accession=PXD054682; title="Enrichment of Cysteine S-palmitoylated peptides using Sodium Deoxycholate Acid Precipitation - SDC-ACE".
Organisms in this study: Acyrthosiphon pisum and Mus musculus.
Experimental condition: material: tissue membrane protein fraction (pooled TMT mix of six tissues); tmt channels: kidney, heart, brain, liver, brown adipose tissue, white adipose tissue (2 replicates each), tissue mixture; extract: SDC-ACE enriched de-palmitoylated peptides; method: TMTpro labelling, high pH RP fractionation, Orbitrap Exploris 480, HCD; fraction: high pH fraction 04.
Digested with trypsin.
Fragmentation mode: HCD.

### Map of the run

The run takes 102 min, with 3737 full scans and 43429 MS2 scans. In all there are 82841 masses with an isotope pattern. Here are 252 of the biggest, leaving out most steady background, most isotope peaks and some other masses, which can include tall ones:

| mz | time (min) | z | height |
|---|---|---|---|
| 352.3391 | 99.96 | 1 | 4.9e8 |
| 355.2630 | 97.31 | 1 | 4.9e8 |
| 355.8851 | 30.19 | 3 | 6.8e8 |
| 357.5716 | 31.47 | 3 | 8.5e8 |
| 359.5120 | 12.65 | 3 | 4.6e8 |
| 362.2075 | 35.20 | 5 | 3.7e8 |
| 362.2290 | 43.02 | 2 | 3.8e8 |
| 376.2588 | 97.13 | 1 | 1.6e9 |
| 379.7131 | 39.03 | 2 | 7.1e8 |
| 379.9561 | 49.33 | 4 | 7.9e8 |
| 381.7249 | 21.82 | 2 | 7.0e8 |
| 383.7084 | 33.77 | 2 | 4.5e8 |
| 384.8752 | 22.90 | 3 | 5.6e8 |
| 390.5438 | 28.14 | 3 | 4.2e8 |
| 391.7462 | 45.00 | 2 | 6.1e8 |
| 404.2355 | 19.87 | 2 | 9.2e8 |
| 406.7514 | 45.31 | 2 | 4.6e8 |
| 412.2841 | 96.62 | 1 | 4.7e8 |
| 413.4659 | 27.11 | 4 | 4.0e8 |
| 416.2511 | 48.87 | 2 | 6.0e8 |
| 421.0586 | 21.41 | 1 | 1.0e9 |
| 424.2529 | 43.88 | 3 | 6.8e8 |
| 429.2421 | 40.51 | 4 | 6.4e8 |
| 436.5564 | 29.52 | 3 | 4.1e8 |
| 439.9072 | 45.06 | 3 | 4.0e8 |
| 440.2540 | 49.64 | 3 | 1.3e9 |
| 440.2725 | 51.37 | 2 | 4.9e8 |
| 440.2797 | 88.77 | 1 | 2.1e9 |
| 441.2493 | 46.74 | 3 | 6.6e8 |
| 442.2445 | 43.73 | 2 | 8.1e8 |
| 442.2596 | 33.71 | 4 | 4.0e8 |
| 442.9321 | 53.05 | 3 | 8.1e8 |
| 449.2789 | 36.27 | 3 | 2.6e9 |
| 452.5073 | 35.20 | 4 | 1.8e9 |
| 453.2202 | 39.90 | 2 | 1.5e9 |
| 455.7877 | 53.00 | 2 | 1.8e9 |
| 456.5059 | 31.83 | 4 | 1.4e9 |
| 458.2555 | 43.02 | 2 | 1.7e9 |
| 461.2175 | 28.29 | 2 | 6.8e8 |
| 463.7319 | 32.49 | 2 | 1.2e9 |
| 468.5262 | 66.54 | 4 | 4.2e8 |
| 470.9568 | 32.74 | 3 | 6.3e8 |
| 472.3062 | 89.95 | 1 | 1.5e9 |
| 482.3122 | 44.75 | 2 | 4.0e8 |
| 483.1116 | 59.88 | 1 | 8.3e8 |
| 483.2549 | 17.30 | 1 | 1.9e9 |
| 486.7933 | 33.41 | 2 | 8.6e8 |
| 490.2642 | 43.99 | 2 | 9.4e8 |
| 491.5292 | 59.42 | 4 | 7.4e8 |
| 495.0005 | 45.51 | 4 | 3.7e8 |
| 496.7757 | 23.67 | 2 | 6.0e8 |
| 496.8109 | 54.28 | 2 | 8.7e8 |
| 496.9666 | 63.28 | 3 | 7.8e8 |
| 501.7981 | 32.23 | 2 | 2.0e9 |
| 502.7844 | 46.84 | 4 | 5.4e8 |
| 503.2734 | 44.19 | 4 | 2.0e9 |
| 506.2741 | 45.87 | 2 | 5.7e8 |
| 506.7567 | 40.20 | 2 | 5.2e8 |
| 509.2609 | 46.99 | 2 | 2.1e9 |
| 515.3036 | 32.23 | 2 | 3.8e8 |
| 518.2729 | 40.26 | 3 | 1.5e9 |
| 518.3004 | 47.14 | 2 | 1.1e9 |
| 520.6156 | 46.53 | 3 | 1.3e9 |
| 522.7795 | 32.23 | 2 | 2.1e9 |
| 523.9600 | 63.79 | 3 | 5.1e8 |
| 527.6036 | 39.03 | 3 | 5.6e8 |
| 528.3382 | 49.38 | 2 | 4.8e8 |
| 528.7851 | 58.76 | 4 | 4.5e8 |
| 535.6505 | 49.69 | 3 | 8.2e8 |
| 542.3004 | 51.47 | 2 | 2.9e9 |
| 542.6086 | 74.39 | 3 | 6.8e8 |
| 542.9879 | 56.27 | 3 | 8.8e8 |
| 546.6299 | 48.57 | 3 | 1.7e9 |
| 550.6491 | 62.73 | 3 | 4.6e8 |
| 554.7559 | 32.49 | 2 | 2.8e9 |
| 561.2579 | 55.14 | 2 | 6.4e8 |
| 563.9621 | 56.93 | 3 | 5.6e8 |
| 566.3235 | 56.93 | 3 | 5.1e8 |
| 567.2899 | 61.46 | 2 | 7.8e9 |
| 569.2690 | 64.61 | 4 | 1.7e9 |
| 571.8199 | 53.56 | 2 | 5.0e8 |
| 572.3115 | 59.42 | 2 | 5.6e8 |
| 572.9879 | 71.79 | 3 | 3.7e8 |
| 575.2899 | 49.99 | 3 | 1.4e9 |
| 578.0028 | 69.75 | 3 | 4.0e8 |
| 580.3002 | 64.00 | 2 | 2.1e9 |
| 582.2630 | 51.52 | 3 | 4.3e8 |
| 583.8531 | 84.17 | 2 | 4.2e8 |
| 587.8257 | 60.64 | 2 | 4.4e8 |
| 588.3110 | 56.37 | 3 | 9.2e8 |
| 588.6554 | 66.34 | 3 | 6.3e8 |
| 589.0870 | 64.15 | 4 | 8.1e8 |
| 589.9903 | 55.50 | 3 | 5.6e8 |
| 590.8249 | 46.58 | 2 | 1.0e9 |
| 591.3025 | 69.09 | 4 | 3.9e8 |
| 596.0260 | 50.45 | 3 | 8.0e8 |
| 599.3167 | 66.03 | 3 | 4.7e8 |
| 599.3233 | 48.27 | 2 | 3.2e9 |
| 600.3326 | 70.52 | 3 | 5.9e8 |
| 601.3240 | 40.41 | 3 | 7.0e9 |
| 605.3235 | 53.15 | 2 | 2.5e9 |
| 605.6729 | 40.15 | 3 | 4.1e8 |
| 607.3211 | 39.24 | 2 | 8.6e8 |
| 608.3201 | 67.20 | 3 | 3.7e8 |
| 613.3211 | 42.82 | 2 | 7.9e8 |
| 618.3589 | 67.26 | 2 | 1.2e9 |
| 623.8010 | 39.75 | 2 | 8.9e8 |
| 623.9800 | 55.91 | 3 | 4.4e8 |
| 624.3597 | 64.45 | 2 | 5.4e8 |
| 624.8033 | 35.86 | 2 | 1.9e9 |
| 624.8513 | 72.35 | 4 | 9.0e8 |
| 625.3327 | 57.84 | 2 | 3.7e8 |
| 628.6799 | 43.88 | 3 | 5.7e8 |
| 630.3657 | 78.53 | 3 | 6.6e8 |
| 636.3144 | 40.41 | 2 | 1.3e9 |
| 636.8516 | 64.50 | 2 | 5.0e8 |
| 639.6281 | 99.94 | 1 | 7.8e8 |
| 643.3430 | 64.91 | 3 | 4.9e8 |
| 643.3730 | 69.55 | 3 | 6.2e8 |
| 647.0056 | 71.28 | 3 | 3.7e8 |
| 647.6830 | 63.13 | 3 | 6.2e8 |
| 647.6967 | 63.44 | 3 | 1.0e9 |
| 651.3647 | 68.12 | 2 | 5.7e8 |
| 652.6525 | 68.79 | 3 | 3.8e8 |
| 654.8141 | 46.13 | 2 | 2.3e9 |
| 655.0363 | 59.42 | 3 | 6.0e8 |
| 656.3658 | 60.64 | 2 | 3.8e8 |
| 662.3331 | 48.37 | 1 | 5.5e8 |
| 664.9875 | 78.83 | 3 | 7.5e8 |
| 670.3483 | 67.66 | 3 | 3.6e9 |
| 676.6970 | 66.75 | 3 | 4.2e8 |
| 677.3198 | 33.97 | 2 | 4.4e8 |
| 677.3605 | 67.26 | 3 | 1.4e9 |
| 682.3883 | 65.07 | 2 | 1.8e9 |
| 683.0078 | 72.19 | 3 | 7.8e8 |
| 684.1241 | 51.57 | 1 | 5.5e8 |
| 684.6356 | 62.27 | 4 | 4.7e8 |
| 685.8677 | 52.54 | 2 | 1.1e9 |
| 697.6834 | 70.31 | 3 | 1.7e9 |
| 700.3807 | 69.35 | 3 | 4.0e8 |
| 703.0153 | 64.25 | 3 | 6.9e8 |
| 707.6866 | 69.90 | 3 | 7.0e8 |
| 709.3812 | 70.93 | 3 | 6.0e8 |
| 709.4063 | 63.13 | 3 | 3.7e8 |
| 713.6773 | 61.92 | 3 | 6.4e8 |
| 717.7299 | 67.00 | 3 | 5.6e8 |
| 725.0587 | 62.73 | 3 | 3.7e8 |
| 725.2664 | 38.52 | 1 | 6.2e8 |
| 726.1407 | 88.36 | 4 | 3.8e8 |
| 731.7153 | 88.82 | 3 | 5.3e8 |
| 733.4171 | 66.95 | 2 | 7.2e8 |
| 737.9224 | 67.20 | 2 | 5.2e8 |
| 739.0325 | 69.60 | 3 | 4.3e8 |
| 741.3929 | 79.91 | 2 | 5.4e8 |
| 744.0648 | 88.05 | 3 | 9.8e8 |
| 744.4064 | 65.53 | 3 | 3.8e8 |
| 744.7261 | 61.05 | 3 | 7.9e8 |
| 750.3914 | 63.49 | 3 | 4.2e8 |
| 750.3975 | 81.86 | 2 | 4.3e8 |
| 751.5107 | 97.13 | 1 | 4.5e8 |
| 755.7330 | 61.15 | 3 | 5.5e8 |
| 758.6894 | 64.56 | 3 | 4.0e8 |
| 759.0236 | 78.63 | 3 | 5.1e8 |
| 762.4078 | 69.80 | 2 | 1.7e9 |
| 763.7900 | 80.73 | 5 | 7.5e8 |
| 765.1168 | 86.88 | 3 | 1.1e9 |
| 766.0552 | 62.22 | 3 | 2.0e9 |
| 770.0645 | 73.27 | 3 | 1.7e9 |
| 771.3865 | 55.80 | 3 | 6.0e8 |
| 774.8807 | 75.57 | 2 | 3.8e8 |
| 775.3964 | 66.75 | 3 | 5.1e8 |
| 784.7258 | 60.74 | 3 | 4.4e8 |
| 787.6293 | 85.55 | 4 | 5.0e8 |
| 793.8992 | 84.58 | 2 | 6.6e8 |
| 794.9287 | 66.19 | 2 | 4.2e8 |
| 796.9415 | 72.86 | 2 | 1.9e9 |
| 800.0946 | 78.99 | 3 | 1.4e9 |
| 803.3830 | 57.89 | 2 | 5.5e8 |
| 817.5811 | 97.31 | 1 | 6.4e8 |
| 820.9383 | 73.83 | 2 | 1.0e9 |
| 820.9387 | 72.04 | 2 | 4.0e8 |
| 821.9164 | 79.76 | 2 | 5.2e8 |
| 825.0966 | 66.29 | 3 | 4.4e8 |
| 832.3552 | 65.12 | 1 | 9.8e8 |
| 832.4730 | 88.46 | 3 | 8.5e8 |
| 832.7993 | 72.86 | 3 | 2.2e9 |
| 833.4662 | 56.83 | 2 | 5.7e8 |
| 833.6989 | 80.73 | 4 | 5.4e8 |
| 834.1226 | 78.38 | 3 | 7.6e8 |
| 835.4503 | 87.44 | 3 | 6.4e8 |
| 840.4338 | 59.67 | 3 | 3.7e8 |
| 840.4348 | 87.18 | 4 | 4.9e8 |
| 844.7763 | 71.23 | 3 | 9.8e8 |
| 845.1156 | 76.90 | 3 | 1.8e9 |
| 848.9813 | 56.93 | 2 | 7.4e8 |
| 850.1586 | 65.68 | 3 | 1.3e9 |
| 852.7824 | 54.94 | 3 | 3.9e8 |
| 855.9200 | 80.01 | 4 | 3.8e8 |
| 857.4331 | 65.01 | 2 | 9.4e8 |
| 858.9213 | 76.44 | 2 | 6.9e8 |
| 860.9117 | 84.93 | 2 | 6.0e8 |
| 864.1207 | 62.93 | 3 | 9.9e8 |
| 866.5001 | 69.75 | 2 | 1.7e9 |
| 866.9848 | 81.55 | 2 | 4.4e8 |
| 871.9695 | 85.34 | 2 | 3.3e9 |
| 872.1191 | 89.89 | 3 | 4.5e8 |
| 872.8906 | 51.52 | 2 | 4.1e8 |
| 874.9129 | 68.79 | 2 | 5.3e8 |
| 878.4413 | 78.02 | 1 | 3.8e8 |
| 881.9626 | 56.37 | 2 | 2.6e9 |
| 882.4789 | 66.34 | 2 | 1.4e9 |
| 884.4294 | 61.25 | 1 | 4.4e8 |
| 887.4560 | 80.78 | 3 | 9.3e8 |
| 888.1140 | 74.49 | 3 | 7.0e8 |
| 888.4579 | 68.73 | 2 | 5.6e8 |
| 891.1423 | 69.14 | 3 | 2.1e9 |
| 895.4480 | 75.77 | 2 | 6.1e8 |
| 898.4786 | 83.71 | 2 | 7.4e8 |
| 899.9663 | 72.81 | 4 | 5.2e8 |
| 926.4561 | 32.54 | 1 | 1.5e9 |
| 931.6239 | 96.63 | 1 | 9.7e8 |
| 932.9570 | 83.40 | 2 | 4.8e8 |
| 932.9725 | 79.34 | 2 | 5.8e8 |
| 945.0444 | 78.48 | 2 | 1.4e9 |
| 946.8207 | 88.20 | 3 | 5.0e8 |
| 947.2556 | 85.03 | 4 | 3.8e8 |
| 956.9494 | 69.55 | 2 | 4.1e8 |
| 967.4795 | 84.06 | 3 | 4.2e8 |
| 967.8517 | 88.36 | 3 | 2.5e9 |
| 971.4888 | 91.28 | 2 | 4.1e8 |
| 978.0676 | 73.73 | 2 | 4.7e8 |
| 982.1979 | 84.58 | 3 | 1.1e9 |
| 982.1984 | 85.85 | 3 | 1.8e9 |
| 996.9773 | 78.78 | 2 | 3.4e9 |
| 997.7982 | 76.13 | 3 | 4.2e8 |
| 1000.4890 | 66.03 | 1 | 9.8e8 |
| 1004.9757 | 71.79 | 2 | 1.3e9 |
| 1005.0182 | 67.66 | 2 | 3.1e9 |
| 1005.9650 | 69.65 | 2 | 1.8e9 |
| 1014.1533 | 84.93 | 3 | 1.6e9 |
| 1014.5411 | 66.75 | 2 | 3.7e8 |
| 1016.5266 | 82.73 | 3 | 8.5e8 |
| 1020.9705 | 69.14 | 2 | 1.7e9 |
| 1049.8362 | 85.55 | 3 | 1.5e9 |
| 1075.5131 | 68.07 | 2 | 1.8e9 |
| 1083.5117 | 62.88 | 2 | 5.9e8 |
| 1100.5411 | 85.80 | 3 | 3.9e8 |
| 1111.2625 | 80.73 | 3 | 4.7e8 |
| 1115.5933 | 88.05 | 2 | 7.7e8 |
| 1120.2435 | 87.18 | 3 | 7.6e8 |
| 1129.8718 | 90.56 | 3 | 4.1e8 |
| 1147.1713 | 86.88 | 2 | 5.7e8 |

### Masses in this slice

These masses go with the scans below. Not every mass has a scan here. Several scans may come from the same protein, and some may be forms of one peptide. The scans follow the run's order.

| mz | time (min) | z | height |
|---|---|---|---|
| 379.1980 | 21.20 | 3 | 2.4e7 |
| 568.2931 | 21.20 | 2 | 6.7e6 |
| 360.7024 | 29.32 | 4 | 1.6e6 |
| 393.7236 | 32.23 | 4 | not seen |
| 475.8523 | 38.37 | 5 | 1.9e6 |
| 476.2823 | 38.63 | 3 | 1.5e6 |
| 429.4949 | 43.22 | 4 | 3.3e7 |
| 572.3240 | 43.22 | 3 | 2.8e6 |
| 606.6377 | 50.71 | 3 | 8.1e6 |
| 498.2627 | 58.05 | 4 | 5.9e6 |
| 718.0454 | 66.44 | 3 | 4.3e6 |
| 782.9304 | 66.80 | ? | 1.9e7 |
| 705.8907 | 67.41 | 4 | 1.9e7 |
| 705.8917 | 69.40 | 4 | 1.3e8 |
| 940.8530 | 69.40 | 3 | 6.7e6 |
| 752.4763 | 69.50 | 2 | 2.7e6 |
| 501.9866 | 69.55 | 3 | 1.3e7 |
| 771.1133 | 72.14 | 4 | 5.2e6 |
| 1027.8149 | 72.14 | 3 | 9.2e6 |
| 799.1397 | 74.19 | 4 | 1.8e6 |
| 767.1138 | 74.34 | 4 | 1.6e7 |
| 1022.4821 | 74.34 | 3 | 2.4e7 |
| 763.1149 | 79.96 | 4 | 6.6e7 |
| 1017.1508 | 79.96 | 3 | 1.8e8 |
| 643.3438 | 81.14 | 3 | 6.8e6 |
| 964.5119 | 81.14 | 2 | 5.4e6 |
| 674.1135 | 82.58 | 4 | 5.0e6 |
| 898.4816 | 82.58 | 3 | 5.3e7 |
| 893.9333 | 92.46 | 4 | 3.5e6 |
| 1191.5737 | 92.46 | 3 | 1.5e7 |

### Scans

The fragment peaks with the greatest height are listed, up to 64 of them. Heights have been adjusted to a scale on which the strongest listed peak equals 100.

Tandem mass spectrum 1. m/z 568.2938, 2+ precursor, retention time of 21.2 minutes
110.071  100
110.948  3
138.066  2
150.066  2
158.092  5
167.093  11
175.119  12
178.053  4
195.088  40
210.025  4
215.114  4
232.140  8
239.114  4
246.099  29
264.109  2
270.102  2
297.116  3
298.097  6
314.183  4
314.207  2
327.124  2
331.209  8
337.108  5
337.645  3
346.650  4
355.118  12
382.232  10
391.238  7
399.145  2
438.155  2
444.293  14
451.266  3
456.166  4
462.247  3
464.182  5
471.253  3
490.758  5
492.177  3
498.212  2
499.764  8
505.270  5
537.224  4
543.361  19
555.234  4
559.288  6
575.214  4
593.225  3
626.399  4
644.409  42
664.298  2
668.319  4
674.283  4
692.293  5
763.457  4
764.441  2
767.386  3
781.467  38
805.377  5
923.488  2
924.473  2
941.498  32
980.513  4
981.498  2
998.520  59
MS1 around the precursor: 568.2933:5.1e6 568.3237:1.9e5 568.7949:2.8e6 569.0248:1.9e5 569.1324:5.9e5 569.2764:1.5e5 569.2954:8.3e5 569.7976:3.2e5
Best hit: HGC(cam)HTVIVGR (prob. 99%)
Ion assignments: {"175.12": "y1", "232.14": "y2", "331.21": "y3", "444.29": "y4", "543.36": "y5", "644.41": "y6", "781.47": "y7", "391.24": "y7^2+", "941.50": "y8", "471.25": "y8^2+", "998.52": "y9", "499.76": "y9^2+", "195.09": "b2", "355.12": "b3", "492.18": "b4", "593.23": "b5", "297.12": "b5^2+", "692.29": "b6", "346.65": "b6^2+", "805.38": "b7", "158.09": "y1-NH3", "215.11": "y2-NH3", "314.18": "y3-NH3", "626.40": "y6-H2O", "763.46": "y7-H2O", "764.44": "y7-NH3", "382.23": "y7-H2O^2+", "923.49": "y8-H2O", "924.47": "y8-NH3", "462.25": "y8-H2O^2+", "980.51": "y9-H2O", "981.50": "y9-NH3", "490.76": "y9-H2O^2+", "337.11": "b3-H2O", "575.21": "b5-H2O", "674.28": "b6-H2O", "337.65": "b6-H2O^2+", "167.09": "a2", "327.12": "a3", "464.18": "a4", "664.30": "a6", "559.29": "prec-H2O^2+", "239.11": "int(HT)", "270.10": "int(C(cam)H-CO)", "298.10": "int(C(cam)H)", "314.21": "int(TVI)", "399.15": "int(C(cam)HT)", "451.27": "int(HTVI)", "456.17": "int(GC(cam)HT)", "498.21": "int(C(cam)HTV)", "110.07": "immonium H"}

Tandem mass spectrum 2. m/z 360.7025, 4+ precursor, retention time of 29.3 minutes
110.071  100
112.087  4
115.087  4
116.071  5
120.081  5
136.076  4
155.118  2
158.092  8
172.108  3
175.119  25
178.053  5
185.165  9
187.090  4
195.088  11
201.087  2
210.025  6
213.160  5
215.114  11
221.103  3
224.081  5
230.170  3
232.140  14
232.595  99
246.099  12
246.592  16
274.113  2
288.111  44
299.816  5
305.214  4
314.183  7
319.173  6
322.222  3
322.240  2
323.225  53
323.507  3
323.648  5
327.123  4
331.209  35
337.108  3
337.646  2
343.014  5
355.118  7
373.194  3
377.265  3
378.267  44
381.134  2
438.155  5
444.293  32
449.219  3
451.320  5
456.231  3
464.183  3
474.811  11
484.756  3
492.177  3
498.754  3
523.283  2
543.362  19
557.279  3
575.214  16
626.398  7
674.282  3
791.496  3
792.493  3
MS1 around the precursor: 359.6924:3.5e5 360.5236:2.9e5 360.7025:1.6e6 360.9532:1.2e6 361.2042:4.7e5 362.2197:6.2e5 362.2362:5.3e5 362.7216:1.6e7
Compared with scan 1, this peptide measures about 304.21 Da heavier. The peaks in common include that scan's y1, y2, y3, y4 and y5. Shifted by that mass, divided by the ion's charge: that scan's b5^2+ to 449.22, b6^2+ to 498.75.
Best hit: (tmtpro)-HGC(cam)HTVIVGR (prob. 99%)
Ion assignments: {"175.12": "y1", "232.14": "y2", "331.21": "y3", "444.29": "y4", "543.36": "y5", "449.22": "b5^2+", "299.82": "b5^3+", "498.75": "b6^2+", "158.09": "y1-NH3", "215.11": "y2-NH3", "314.18": "y3-NH3", "626.40": "y6-H2O", "355.12": "int(GC(cam)H)", "110.07": "immonium H", "112.09": "immonium R-NH3", "305.21": "tag ion"}

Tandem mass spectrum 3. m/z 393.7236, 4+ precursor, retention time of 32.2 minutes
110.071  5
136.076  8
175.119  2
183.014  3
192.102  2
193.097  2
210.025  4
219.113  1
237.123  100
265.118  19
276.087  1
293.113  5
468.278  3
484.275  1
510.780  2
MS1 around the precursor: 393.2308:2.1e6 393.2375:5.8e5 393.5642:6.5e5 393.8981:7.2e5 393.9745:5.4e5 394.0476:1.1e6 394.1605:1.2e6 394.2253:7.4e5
Best hit: (tmtpro)-YHAVISEHRR (prob. 90%)
Ion assignments: {"175.12": "y1", "484.28": "y8^2+", "468.28": "b1", "110.07": "immonium H", "136.08": "immonium Y"}

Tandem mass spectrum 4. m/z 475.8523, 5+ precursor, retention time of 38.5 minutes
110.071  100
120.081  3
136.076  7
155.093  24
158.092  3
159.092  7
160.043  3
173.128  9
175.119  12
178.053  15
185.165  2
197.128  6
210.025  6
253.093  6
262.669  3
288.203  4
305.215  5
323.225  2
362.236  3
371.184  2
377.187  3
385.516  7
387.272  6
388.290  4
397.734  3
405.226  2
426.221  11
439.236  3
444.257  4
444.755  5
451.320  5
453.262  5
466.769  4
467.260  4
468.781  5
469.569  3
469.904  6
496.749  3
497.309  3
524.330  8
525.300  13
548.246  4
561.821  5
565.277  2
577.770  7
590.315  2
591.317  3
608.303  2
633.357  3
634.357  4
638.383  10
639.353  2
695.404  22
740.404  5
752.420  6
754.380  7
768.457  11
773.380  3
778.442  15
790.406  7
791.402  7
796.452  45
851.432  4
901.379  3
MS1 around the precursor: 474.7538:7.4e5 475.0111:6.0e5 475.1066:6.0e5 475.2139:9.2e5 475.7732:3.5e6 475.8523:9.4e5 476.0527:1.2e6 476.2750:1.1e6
Best hit: HDK(tmtpro)HC(cam)GDVWNTNK(tmtpro)R (prob. 50%)
Ion assignments: {"175.12": "y1", "468.78": "y5^2+", "561.82": "y6^2+", "253.09": "b2", "577.77": "b7^2+", "385.52": "b7^3+", "158.09": "y1-NH3", "110.07": "immonium H", "159.09": "immonium W", "305.22": "tag ion"}

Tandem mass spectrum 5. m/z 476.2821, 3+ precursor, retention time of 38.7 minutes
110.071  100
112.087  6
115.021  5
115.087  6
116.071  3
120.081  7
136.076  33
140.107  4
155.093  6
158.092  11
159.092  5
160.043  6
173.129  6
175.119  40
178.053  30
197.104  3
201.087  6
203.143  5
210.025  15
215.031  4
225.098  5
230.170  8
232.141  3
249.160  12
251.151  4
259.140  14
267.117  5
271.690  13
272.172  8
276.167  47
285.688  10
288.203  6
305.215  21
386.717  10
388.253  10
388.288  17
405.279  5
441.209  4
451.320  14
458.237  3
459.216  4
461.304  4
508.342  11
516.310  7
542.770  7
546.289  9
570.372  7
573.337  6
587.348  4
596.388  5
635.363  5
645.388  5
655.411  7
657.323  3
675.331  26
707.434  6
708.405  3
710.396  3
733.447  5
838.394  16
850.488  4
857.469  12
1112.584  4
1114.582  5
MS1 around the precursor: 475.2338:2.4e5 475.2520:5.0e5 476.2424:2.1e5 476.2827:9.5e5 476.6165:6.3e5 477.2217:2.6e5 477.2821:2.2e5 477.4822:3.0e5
Best hit: HK(tmtpro)SDFGK(tmtpro) (prob. 65%)
Ion assignments: {"451.32": "y1", "508.34": "y2", "655.41": "y3", "857.47": "y5", "645.39": "y6^2+", "570.37": "b2", "285.69": "b2^2+", "386.72": "b4^2+", "110.07": "immonium H", "120.08": "immonium F", "305.22": "tag ion"}

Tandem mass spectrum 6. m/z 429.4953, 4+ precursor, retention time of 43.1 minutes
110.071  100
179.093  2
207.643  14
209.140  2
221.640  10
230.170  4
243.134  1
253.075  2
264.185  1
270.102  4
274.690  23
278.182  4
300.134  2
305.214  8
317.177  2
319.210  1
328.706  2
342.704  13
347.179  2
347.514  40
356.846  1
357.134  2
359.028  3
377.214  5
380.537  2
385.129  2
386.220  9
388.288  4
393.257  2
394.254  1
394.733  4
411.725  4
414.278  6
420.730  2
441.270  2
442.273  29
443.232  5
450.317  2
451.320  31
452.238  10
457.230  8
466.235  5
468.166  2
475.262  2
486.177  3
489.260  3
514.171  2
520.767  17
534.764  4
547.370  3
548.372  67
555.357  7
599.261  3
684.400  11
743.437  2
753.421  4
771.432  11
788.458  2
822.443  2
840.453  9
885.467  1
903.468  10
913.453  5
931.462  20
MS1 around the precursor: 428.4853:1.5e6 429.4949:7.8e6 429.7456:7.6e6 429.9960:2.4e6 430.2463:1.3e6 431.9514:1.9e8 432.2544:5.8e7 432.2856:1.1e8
Best hit: (tmtpro)-HLESC(cam)HVPK(tmtpro) (prob. 99%)
Ion assignments: {"451.32": "y1", "548.37": "y2", "274.69": "y2^2+", "442.27": "b1", "221.64": "b1^2+", "555.36": "b2", "278.18": "b2^2+", "684.40": "b3", "342.70": "b3^2+", "771.43": "b4", "386.22": "b4^2+", "931.46": "b5", "466.24": "b5^2+", "534.76": "b6^2+", "356.85": "b6^3+", "753.42": "b4-H2O", "377.21": "b4-H2O^2+", "913.45": "b5-H2O", "457.23": "b5-H2O^2+", "414.28": "a1", "743.44": "a4", "903.47": "a5", "243.13": "int(LE)", "385.13": "int(SC(cam)H)", "514.17": "int(ESC(cam)H)", "110.07": "immonium H", "305.21": "tag ion"}

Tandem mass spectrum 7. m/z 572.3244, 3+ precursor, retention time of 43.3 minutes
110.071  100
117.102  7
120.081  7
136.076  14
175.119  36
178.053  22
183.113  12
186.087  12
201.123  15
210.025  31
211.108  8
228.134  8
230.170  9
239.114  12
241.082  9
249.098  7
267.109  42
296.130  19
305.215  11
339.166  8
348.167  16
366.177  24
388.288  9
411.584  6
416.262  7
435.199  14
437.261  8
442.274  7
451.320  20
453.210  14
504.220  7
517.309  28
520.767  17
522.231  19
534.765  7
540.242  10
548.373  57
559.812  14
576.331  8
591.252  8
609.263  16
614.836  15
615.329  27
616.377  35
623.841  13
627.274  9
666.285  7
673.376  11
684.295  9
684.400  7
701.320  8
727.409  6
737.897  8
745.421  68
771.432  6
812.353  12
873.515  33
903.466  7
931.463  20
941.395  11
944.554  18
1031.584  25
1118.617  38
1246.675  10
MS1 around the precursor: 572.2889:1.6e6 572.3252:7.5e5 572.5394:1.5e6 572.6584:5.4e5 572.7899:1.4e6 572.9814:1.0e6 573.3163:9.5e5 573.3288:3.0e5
Same neutral mass as scan 6, at another charge and at about the same time. Recurring here: that scan's b1, b3, b4, b5, b6^2+, y1 and y2.
Best hit: (tmtpro)-HLESC(cam)HVPK(tmtpro) (prob. 99%)
Ion assignments: {"451.32": "y1", "548.37": "y2", "442.27": "b1", "684.40": "b3", "771.43": "b4", "931.46": "b5", "534.77": "b6^2+", "903.47": "a5", "110.07": "immonium H", "305.22": "tag ion"}

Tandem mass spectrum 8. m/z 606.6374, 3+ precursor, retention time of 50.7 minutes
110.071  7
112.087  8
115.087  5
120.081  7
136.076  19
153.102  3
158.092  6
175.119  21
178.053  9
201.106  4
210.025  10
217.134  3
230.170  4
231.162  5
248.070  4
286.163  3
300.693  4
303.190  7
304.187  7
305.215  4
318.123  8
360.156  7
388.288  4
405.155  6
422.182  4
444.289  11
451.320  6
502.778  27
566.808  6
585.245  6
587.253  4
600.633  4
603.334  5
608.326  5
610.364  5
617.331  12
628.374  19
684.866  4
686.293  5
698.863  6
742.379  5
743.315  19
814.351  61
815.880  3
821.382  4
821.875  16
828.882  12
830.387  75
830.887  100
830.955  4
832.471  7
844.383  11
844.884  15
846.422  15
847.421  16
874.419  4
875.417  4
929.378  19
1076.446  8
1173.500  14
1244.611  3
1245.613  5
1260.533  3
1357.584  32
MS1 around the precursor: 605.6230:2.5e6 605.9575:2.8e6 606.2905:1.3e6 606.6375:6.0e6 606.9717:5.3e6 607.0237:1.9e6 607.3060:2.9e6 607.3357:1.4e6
Best hit: (tmtpro)-RPSPFDAGTYSC(cam)R (prob. 99%)
Ion assignments: {"175.12": "y1", "422.18": "y3", "585.25": "y4", "686.29": "y5", "743.32": "y6", "814.35": "y7", "929.38": "y8", "1076.45": "y9", "1173.50": "y10", "587.25": "y10^2+", "1260.53": "y11", "1357.58": "y12", "231.16": "b1^2+", "502.78": "b6^2+", "566.81": "b8^2+", "617.33": "b9^2+", "698.86": "b10^2+", "742.38": "b11^2+", "158.09": "y1-NH3", "318.12": "y2-NH3", "405.16": "y3-NH3", "628.37": "b3-NH3", "608.33": "b9-H2O^2+", "600.63": "prec-H2O^3+", "248.07": "int(SC(cam))", "360.16": "int(PFD)", "112.09": "immonium R-NH3", "120.08": "immonium F", "136.08": "immonium Y", "305.22": "tag ion"}

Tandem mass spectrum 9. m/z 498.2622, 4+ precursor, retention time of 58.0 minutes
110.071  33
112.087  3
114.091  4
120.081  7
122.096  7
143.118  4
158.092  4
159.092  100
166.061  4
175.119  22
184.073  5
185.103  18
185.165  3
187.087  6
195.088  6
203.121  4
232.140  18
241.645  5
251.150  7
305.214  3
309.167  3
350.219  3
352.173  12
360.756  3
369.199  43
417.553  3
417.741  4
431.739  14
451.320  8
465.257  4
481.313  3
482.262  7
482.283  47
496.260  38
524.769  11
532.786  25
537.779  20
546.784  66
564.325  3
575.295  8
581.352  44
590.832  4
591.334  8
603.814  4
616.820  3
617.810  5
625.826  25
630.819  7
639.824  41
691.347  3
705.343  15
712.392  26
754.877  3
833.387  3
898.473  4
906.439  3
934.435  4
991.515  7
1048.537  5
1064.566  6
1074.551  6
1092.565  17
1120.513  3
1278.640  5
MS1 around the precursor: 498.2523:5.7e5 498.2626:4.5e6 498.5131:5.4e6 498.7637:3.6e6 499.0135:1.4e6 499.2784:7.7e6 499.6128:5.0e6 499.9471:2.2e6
Best hit: (tmtpro)-RNSAEETWMVIHGR (prob. 99%)
Ion assignments: {"175.12": "y1", "232.14": "y2", "369.20": "y3", "185.10": "y3^2+", "482.28": "y4", "241.65": "y4^2+", "581.35": "y5", "712.39": "y6", "898.47": "y7", "431.74": "b5^2+", "991.52": "b6", "496.26": "b6^2+", "1092.57": "b7", "546.78": "b7^2+", "1278.64": "b8", "639.82": "b8^2+", "705.34": "b9^2+", "754.88": "b10^2+", "158.09": "y1-NH3", "352.17": "y3-NH3", "465.26": "y4-NH3", "564.33": "y5-NH3", "1074.55": "b7-H2O", "537.78": "b7-H2O^2+", "630.82": "b8-H2O^2+", "1064.57": "a7", "195.09": "int(HG)", "251.15": "int(IH)", "350.22": "int(VIH)", "110.07": "immonium H", "112.09": "immonium R-NH3", "159.09": "immonium W", "305.21": "tag ion"}

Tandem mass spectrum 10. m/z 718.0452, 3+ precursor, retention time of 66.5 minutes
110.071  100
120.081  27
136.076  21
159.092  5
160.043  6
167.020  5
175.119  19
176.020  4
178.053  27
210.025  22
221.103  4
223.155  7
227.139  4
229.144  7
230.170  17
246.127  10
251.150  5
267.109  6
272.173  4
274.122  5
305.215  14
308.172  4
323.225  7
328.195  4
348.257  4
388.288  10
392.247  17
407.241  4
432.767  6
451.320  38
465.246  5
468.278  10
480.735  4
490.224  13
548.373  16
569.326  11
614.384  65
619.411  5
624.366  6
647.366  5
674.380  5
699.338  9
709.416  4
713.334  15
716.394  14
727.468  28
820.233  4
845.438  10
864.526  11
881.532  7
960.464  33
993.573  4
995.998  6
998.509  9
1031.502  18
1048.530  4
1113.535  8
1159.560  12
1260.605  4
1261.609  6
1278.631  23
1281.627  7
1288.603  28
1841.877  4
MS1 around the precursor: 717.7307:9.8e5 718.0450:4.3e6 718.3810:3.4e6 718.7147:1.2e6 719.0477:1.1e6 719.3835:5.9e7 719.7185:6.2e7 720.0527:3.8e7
Best hit: (tmtpro)-YTFEDAQEHIYK(tmtpro) (prob. 99%)
Ion assignments: {"451.32": "y1", "614.38": "y2", "727.47": "y3", "864.53": "y4", "432.77": "y4^2+", "993.57": "y5", "468.28": "b1", "569.33": "b2", "716.39": "b3", "845.44": "b4", "960.46": "b5", "1031.50": "b6", "1159.56": "b7", "1288.60": "b8", "713.33": "b9^2+", "1260.61": "a8", "223.16": "int(HI-CO)", "251.15": "int(HI)", "267.11": "int(EH)", "110.07": "immonium H", "120.08": "immonium F", "136.08": "immonium Y", "305.22": "tag ion", "1261.61": "a8 13C"}

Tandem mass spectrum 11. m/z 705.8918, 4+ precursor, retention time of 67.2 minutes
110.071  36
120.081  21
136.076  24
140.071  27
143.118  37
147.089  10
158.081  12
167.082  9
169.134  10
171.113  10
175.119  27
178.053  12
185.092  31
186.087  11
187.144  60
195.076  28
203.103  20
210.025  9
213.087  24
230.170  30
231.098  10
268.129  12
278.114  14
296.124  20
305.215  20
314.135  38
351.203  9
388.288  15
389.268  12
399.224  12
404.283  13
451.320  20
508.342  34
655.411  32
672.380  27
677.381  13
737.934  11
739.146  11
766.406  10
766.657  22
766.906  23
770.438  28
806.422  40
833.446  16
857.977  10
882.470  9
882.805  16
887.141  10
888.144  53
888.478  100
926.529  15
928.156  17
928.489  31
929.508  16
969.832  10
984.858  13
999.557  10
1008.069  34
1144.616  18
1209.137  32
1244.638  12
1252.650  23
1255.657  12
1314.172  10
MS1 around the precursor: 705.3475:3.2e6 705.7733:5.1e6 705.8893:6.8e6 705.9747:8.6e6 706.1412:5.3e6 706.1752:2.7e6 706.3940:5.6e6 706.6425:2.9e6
Best hit: (tmtpro)-VEGSEPSVTYYRLEEVAK(tmtpro)R (prob. 90%)
Ion assignments: {"175.12": "y1", "389.27": "y4^2+", "1008.07": "y14^2+", "672.38": "y14^3+", "1144.62": "y17^2+", "1209.14": "y18^2+", "404.28": "b1", "677.38": "b4", "806.42": "b5", "857.98": "y11-NH3^2+", "999.56": "y14-NH3^2+", "296.12": "int(SEP-H2O)", "314.14": "int(SEP)", "136.08": "immonium Y", "305.22": "tag ion"}

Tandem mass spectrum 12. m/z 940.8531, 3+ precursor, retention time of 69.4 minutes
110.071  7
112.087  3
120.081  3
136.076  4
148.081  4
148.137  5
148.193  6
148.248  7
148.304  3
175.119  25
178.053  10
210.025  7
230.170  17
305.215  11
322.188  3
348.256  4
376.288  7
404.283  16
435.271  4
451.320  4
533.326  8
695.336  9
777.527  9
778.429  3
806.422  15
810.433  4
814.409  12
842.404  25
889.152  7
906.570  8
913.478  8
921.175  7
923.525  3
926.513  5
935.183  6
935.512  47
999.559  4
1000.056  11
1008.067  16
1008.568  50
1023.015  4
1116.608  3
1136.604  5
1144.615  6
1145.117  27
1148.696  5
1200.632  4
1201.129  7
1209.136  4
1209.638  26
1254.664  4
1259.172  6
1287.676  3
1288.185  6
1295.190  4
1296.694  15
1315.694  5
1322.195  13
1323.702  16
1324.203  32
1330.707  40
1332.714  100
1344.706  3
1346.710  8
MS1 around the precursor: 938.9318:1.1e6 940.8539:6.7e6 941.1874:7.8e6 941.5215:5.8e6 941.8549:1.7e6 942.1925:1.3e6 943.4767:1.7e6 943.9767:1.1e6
The same neutral mass as scan 11, in a different charge state, but 2 min later. The peaks in common include that scan's b1, b5, y1, y14^2+, y17^2+ and y18^2+.
Best hit: (tmtpro)-VEGSEPSVTYYRLEEVAK(tmtpro)R (prob. 90%)
Ion assignments: {"175.12": "y1", "777.53": "y4", "906.57": "y5", "1148.70": "y7", "1008.07": "y14^2+", "1144.62": "y17^2+", "1209.14": "y18^2+", "404.28": "b1", "533.33": "b2", "806.42": "b5", "999.56": "y14-NH3^2+", "1200.63": "y18-NH3^2+", "376.29": "a1", "778.43": "a5", "935.18": "prec-NH3^3+", "112.09": "immonium R-NH3", "136.08": "immonium Y", "305.22": "tag ion", "1201.13": "y18-NH3^2+ 13C"}

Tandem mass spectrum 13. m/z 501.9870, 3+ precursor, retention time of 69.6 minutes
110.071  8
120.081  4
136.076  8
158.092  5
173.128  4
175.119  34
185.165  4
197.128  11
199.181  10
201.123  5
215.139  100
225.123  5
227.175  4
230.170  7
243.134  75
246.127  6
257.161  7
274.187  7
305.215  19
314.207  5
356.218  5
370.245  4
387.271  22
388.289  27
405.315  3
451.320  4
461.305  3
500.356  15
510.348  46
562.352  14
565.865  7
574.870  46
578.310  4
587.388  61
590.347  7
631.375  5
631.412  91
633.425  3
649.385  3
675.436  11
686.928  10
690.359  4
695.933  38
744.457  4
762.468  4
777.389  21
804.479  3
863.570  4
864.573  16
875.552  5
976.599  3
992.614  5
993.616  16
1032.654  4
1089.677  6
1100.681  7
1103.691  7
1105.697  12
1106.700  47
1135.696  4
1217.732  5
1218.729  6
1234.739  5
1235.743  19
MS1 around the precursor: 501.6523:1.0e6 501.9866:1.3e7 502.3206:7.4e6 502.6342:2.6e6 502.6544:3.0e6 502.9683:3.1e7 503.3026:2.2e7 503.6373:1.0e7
Best hit: LELEK(tmtpro)SLLVR (prob. 99%)
Ion assignments: {"175.12": "y1", "274.19": "y2", "387.27": "y3", "500.36": "y4", "587.39": "y5", "510.35": "y6^2+", "574.87": "y7^2+", "631.41": "y8^2+", "695.93": "y9^2+", "243.13": "b2", "356.22": "b3", "158.09": "y1-NH3", "257.16": "y2-NH3", "370.25": "y3-NH3", "565.87": "y7-H2O^2+", "686.93": "y9-H2O^2+", "225.12": "b2-H2O", "215.14": "a2", "173.13": "int(SL-CO)", "199.18": "int(LL-CO)", "201.12": "int(SL)", "227.18": "int(LL)", "314.21": "int(SLL)", "562.35": "int(EK(tmtpro))", "631.38": "int(EK(tmtpro)S-H2O)", "633.43": "int(K(tmtpro)SL)", "649.39": "int(EK(tmtpro)S)", "675.44": "int(LEK(tmtpro))", "762.47": "int(LEK(tmtpro)S)", "804.48": "int(ELEK(tmtpro))", "305.22": "tag ion"}

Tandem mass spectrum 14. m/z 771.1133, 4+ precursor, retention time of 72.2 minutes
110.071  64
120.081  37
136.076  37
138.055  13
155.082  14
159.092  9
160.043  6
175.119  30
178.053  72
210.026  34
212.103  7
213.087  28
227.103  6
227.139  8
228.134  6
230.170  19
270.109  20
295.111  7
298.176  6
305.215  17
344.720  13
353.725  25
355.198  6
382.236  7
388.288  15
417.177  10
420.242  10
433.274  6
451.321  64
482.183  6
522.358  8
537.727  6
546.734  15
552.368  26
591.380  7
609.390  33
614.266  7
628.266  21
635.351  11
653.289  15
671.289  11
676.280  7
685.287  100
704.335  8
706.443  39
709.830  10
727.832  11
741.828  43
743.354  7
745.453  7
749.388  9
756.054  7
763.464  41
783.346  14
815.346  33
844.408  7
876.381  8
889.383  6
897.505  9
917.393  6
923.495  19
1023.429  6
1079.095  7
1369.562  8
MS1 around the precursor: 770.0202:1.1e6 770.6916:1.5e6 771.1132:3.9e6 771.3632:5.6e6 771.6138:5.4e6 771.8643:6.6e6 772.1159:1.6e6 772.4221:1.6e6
Best hit: (tmtpro)-DM(ox)HGDSEYNIM(ox)FGPDIC(cam)GPGTK(tmtpro) (prob. 99%)
Ion assignments: {"451.32": "y1", "552.37": "y2", "609.39": "y3", "706.44": "y4", "353.73": "y4^2+", "763.46": "y5", "382.24": "y5^2+", "923.50": "y6", "420.24": "b1", "704.34": "b3", "876.38": "b5", "546.73": "b7^2+", "628.27": "b8^2+", "1369.56": "b9", "685.29": "b9^2+", "741.83": "b10^2+", "815.35": "b11^2+", "917.39": "b13^2+", "1023.43": "b15^2+", "591.38": "y3-H2O", "344.72": "y4-H2O^2+", "745.45": "y5-H2O", "743.35": "b4-H2O", "537.73": "b7-H2O^2+", "676.28": "b9-H2O^2+", "155.08": "int(GP)", "212.10": "int(GPG)", "213.09": "int(PD)", "228.13": "int(NI)", "270.11": "int(GPD)", "295.11": "int(M(ox)F)", "417.18": "int(FGPD)", "110.07": "immonium H", "120.08": "immonium F", "136.08": "immonium Y", "305.22": "tag ion"}

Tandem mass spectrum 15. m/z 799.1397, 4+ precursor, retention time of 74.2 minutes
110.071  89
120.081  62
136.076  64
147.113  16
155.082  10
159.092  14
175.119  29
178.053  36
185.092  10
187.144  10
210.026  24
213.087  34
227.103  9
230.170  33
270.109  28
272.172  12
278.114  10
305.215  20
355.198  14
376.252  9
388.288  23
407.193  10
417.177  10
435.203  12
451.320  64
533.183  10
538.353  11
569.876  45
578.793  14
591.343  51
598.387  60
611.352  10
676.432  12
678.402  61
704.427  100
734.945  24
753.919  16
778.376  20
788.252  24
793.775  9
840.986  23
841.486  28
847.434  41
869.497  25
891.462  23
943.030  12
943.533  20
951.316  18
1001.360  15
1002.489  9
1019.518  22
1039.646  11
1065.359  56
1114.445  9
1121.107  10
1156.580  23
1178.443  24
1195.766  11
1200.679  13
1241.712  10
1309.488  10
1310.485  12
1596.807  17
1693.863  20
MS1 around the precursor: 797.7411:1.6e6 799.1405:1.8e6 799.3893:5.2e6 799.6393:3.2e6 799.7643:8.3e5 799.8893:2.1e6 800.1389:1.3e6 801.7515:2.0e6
Best hit: DM(ox)HGDSEYNIMFGPDIC(cam)GPGTK(tmtpro)K(tmtpro) (prob. 99%)
Ion assignments: {"451.32": "y1", "569.88": "y5^2+", "1195.77": "y6", "598.39": "y6^2+", "678.40": "y7^2+", "734.95": "y8^2+", "840.99": "y10^2+", "869.50": "y11^2+", "943.03": "y12^2+", "788.25": "b7", "951.32": "b8", "1065.36": "b9", "533.18": "b9^2+", "1178.44": "b10", "1309.49": "b11", "1001.36": "b9-CH4SO", "1114.45": "b10-CH4SO", "155.08": "int(GP)", "185.09": "int(PD-CO)", "213.09": "int(PD)", "270.11": "int(GPD)", "278.11": "int(YN)", "417.18": "int(FGPD)", "110.07": "immonium H", "120.08": "immonium F", "136.08": "immonium Y", "305.22": "tag ion", "841.49": "y10^2+ 13C", "943.53": "y12^2+ 13C", "1310.49": "b11 13C"}

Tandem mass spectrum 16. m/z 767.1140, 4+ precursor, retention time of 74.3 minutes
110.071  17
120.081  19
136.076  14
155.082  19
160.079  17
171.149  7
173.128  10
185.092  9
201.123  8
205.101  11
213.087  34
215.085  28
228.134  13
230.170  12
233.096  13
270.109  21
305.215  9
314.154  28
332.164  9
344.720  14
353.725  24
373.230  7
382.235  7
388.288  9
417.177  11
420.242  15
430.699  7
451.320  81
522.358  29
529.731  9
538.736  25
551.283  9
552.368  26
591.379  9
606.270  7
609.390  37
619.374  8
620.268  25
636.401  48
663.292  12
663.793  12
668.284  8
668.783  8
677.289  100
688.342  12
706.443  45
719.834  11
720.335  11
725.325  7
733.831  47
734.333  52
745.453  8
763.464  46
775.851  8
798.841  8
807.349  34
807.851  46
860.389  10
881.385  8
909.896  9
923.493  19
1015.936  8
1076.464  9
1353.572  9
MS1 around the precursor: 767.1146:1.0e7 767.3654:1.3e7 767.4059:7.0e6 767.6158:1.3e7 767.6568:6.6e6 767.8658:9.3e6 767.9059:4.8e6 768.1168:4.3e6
Compared with scan 14, the neutral mass is about 16.00 Da lighter. Recurring here: that scan's y1, y2, y3, y4, y4^2+, y5, y5^2+ and y6. Moved by the same mass, divided by the ion's charge: scan 14's b3 to 688.34, b5 to 860.39, b7^2+ to 538.74, b8^2+ to 620.27, b9 to 1353.57.
Best hit: (tmtpro)-DMHGDSEYNIM(ox)FGPDIC(cam)GPGTK(tmtpro) (prob. 99%)
Ion assignments: {"451.32": "y1", "552.37": "y2", "609.39": "y3", "706.44": "y4", "353.73": "y4^2+", "763.46": "y5", "382.24": "y5^2+", "923.49": "y6", "420.24": "b1", "551.28": "b2", "688.34": "b3", "860.39": "b5", "430.70": "b5^2+", "1076.46": "b7", "538.74": "b7^2+", "620.27": "b8^2+", "1353.57": "b9", "677.29": "b9^2+", "733.83": "b10^2+", "807.35": "b11^2+", "591.38": "y3-H2O", "344.72": "y4-H2O^2+", "745.45": "y5-H2O", "373.23": "y5-H2O^2+", "529.73": "b7-H2O^2+", "668.28": "b9-H2O^2+", "725.33": "b10-NH3^2+", "798.84": "b11-NH3^2+", "155.08": "int(GP)", "185.09": "int(PD-CO)", "213.09": "int(PD)", "228.13": "int(NI)", "270.11": "int(GPD)", "417.18": "int(FGPD)", "110.07": "immonium H", "120.08": "immonium F", "136.08": "immonium Y", "305.22": "tag ion", "668.78": "b9-H2O^2+ 13C", "734.33": "b10^2+ 13C", "807.85": "b11^2+ 13C"}

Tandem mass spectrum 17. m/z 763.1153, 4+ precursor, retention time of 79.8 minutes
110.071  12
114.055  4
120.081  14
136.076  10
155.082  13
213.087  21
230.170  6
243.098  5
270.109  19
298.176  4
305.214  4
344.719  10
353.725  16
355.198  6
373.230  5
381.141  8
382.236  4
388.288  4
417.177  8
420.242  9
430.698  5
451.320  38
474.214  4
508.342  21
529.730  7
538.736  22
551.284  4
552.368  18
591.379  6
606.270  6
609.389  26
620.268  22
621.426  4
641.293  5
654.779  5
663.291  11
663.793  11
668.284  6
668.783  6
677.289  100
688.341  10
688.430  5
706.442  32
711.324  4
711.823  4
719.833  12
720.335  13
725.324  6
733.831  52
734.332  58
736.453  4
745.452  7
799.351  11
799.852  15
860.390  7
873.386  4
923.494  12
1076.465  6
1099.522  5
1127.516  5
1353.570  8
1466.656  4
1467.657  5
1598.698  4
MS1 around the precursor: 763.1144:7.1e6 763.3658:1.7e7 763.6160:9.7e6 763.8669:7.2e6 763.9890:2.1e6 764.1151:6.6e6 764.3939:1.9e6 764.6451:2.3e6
Against scan 16, the neutral mass is about 15.99 Da lighter. The peaks in common include scan 16's b10^2+, y1, y2, y3, y4, y4^2+, y5^2+ and y6. Shifted by that mass, divided by the ion's charge: scan 16's b11^2+ to 799.35.
Best hit: (tmtpro)-DMHGDSEYNIMFGPDIC(cam)GPGTK(tmtpro) (prob. 99%)
Ion assignments: {"451.32": "y1", "552.37": "y2", "609.39": "y3", "706.44": "y4", "353.73": "y4^2+", "382.24": "y5^2+", "923.49": "y6", "420.24": "b1", "551.28": "b2", "688.34": "b3", "860.39": "b5", "430.70": "b5^2+", "474.21": "b6^2+", "1076.47": "b7", "538.74": "b7^2+", "620.27": "b8^2+", "1353.57": "b9", "677.29": "b9^2+", "1466.66": "b10", "733.83": "b10^2+", "799.35": "b11^2+", "591.38": "y3-H2O", "688.43": "y4-H2O", "344.72": "y4-H2O^2+", "745.45": "y5-H2O", "373.23": "y5-H2O^2+", "529.73": "b7-H2O^2+", "668.28": "b9-H2O^2+", "725.32": "b10-NH3^2+", "155.08": "int(GP)", "213.09": "int(PD)", "270.11": "int(GPD)", "417.18": "int(FGPD)", "110.07": "immonium H", "120.08": "immonium F", "136.08": "immonium Y", "305.21": "tag ion", "668.78": "b9-H2O^2+ 13C", "734.33": "b10^2+ 13C", "799.85": "b11^2+ 13C", "1467.66": "b10 13C"}

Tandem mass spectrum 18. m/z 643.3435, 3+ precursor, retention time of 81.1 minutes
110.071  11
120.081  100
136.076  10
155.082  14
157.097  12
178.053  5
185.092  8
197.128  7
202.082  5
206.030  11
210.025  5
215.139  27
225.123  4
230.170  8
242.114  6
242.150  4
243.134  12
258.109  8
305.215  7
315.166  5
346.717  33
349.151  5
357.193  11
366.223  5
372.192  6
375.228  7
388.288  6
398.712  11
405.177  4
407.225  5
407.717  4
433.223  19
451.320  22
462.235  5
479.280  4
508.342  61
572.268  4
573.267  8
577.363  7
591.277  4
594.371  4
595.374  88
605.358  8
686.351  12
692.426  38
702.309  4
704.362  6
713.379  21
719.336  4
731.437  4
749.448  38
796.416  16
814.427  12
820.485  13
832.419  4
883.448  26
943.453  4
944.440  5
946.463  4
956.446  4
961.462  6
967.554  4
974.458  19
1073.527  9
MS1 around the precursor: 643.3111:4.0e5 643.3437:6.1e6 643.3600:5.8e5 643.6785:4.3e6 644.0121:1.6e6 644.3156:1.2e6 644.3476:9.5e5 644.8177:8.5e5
Best hit: ELFSNLQEFAGPSGK(tmtpro) (prob. 99%)
Ion assignments: {"451.32": "y1", "508.34": "y2", "595.37": "y3", "692.43": "y4", "346.72": "y4^2+", "749.45": "y5", "375.23": "y5^2+", "820.49": "y6", "967.55": "y7", "243.13": "b2", "591.28": "b5", "704.36": "b6", "832.42": "b7", "961.46": "b8", "577.36": "y3-H2O", "731.44": "y5-H2O", "366.22": "y5-H2O^2+", "225.12": "b2-H2O", "372.19": "b3-H2O", "573.27": "b5-H2O", "686.35": "b6-H2O", "943.45": "b8-H2O", "944.44": "b8-NH3", "215.14": "a2", "155.08": "int(GP)", "157.10": "int(PS-CO)", "185.09": "int(PS)", "202.08": "int(SN)", "242.11": "int(GPS)", "242.15": "int(LQ)", "258.11": "int(QE)", "315.17": "int(SNL)", "349.15": "int(FSN)", "405.18": "int(QEF)", "462.24": "int(LFSN)", "120.08": "immonium F", "305.22": "tag ion"}

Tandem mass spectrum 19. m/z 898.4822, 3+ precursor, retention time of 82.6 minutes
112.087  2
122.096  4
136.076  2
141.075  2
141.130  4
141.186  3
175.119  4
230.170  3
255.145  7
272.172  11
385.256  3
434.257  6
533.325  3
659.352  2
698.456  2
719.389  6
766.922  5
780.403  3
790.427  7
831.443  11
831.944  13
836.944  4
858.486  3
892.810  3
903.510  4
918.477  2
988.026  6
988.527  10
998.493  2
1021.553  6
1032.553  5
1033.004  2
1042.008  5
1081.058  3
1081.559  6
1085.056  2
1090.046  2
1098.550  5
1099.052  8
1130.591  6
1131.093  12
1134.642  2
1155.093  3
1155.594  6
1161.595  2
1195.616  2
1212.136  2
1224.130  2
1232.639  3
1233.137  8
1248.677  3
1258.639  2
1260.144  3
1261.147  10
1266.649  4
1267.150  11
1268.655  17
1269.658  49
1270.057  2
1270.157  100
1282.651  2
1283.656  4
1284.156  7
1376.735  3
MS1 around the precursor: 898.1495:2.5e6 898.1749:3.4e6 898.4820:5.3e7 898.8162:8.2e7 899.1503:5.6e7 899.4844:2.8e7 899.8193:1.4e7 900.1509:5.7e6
Best hit: (tmtpro)-EVGEALEERQNIYC(cam)SLIIPR (prob. 99%)
Ion assignments: {"175.12": "y1", "272.17": "y2", "385.26": "y3", "698.46": "y6", "858.49": "y7", "1021.55": "y8", "1134.64": "y9", "1248.68": "y10", "1376.74": "y11", "766.92": "y12^2+", "831.44": "y13^2+", "988.03": "y16^2+", "1081.06": "y18^2+", "1130.59": "y19^2+", "434.26": "b1", "533.33": "b2", "719.39": "b4", "790.43": "b5", "903.51": "b6", "1032.55": "b7", "1161.60": "b8", "659.35": "b9^2+", "780.40": "b11^2+", "836.94": "b12^2+", "918.48": "b13^2+", "998.49": "b14^2+", "1042.01": "b15^2+", "1098.55": "b16^2+", "1155.09": "b17^2+", "255.15": "y2-NH3", "1033.00": "b15-H2O^2+", "1090.05": "b16-NH3^2+", "892.81": "prec-NH3^3+", "112.09": "immonium R-NH3", "136.08": "immonium Y", "831.94": "y13^2+ 13C", "988.53": "y16^2+ 13C", "1081.56": "y18^2+ 13C", "1099.05": "b16^2+ 13C", "1131.09": "y19^2+ 13C", "1155.59": "b17^2+ 13C"}

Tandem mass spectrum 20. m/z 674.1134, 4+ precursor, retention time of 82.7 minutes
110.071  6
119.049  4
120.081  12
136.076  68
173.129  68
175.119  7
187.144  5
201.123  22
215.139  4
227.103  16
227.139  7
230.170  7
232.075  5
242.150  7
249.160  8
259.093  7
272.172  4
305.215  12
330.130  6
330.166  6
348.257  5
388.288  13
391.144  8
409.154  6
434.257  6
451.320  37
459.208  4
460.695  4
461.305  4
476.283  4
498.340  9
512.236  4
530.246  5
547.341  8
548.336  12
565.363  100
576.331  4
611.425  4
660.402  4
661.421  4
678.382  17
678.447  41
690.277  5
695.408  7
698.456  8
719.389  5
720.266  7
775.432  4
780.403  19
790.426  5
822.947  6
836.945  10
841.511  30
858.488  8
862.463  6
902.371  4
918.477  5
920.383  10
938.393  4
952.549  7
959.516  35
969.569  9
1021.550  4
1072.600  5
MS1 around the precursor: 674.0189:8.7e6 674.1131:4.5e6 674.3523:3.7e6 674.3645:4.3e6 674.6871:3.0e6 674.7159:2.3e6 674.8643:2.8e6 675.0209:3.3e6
The same neutral mass as scan 19, at another charge and at about the same time. Recurring here: that scan's b11^2+, b12^2+, b13^2+, y1, y2, y6, y7 and y8.
Best hit: (tmtpro)-EVGEALEERQNIYC(cam)SLIIPR (prob. 99%)
Ion assignments: {"175.12": "y1", "272.17": "y2", "498.34": "y4", "611.43": "y5", "698.46": "y6", "858.49": "y7", "1021.55": "y8", "434.26": "b1", "719.39": "b4", "790.43": "b5", "780.40": "b11^2+", "836.95": "b12^2+", "918.48": "b13^2+", "136.08": "immonium Y", "305.22": "tag ion"}

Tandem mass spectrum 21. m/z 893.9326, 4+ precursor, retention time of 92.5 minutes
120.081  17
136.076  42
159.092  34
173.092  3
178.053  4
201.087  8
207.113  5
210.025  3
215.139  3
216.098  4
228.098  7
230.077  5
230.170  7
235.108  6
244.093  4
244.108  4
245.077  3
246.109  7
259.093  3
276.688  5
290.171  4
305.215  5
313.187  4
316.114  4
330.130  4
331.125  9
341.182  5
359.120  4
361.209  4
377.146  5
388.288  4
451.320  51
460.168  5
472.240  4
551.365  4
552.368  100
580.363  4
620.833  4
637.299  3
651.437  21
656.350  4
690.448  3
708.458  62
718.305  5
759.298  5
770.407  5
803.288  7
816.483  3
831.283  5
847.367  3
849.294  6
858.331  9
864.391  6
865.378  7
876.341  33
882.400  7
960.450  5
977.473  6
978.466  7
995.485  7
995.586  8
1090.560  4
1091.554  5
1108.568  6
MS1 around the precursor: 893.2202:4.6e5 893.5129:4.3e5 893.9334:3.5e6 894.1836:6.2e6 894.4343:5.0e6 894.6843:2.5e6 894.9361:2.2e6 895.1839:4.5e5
Best hit: SGTIFDNFLITNDEAYAEEFGNETWGVTK(tmtpro) (prob. 90%)
Ion assignments: {"451.32": "y1", "552.37": "y2", "276.69": "y2^2+", "651.44": "y3", "708.46": "y4", "995.59": "y6", "246.11": "b3", "882.40": "b8", "995.49": "b9", "1108.57": "b10", "690.45": "y4-H2O", "228.10": "b3-H2O", "341.18": "b4-H2O", "718.31": "b7-NH3", "864.39": "b8-H2O", "865.38": "b8-NH3", "977.47": "b9-H2O", "978.47": "b9-NH3", "1090.56": "b10-H2O", "173.09": "int(EA-CO)", "201.09": "int(EA)", "207.11": "int(AY-CO)", "215.14": "int(TI)", "216.10": "int(TN)", "230.08": "int(DN)", "235.11": "int(AY)", "244.09": "int(NE)", "244.11": "int(WG)", "245.08": "int(DE)", "259.09": "int(EE)", "316.11": "int(DEA)", "330.13": "int(AEE)", "331.13": "int(TND)", "359.12": "int(NDE)", "377.15": "int(FDN)", "460.17": "int(TNDE)", "120.08": "immonium F", "136.08": "immonium Y", "159.09": "immonium W", "305.22": "tag ion"}

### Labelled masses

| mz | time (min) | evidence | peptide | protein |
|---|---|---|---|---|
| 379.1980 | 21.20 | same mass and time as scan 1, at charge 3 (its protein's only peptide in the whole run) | HGC(cam)HTVIVGR | Decr2 (rests on one peptide) |
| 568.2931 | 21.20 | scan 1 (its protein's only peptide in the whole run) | HGC(cam)HTVIVGR | Decr2 (rests on one peptide) |
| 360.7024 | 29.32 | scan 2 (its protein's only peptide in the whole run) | (tmtpro)-HGC(cam)HTVIVGR | Decr2 (rests on one peptide) |
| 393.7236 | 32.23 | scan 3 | (tmtpro)-YHAVISEHRR | Ccdc127 |
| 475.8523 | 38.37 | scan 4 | HDK(tmtpro)HC(cam)GDVWNTNK(tmtpro)R (uncertain) | Ccdc127, if the peptide is right |
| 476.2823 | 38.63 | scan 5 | HK(tmtpro)SDFGK(tmtpro) (uncertain) | Calr, if the peptide is right |
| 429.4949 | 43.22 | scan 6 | (tmtpro)-HLESC(cam)HVPK(tmtpro) | Oxnad1 |
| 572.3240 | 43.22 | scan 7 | (tmtpro)-HLESC(cam)HVPK(tmtpro) | Oxnad1 |
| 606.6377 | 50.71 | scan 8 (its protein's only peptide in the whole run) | (tmtpro)-RPSPFDAGTYSC(cam)R | Mybpc2 (rests on one peptide) |
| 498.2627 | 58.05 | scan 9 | (tmtpro)-RNSAEETWMVIHGR | Cyb5b |
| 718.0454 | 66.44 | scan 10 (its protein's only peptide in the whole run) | (tmtpro)-YTFEDAQEHIYK(tmtpro) | Rgs7 (or a close relative) (rests on one peptide) |
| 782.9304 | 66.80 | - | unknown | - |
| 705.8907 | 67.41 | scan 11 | (tmtpro)-VEGSEPSVTYYRLEEVAK(tmtpro)R | Cyb5b |
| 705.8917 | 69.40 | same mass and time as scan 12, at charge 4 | (tmtpro)-VEGSEPSVTYYRLEEVAK(tmtpro)R | Cyb5b |
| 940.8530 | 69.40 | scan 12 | (tmtpro)-VEGSEPSVTYYRLEEVAK(tmtpro)R | Cyb5b |
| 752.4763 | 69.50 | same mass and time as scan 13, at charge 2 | LELEK(tmtpro)SLLVR | Ccdc127 |
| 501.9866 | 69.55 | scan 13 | LELEK(tmtpro)SLLVR | Ccdc127 |
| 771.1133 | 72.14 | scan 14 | (tmtpro)-DM(ox)HGDSEYNIM(ox)FGPDIC(cam)GPGTK(tmtpro) | Calr |
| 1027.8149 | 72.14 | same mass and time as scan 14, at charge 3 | (tmtpro)-DM(ox)HGDSEYNIM(ox)FGPDIC(cam)GPGTK(tmtpro) | Calr |
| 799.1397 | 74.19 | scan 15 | DM(ox)HGDSEYNIMFGPDIC(cam)GPGTK(tmtpro)K(tmtpro) | Calr |
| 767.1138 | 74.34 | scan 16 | (tmtpro)-DMHGDSEYNIM(ox)FGPDIC(cam)GPGTK(tmtpro) | Calr |
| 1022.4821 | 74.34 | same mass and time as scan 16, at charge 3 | (tmtpro)-DMHGDSEYNIM(ox)FGPDIC(cam)GPGTK(tmtpro) | Calr |
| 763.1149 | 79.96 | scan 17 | (tmtpro)-DMHGDSEYNIMFGPDIC(cam)GPGTK(tmtpro) | Calr |
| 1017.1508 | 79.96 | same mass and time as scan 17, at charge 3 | (tmtpro)-DMHGDSEYNIMFGPDIC(cam)GPGTK(tmtpro) | Calr |
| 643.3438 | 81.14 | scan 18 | ELFSNLQEFAGPSGK(tmtpro) | Tmt1a |
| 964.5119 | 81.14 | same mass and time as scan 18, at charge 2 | ELFSNLQEFAGPSGK(tmtpro) | Tmt1a |
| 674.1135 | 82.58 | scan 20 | (tmtpro)-EVGEALEERQNIYC(cam)SLIIPR | Ccdc127 |
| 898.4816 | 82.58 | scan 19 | (tmtpro)-EVGEALEERQNIYC(cam)SLIIPR | Ccdc127 |
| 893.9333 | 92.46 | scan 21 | SGTIFDNFLITNDEAYAEEFGNETWGVTK(tmtpro) | Calr |
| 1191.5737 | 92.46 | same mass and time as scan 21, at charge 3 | SGTIFDNFLITNDEAYAEEFGNETWGVTK(tmtpro) | Calr |

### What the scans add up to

- Scans 3, 13, 19 and 20: 3 peptides of Coiled-coil domain-containing protein 127 (Ccdc127, Q3TC33). These scans cover residues 74-83, 161-180 and 184-193 of its 260 residues. Scan 4 may belong here too.
- Scans 9, 11 and 12: 2 peptides of Cytochrome b5 type B (Cyb5b, Q9CQX2). These scans cover residues 13-44 of its 146 residues.
- Scans 14, 15, 16, 17 and 21: 3 peptides of Calreticulin (Calr, P14211). These scans cover residues 121-143 and 323-351 of its 416 residues. Scan 5 may belong here too.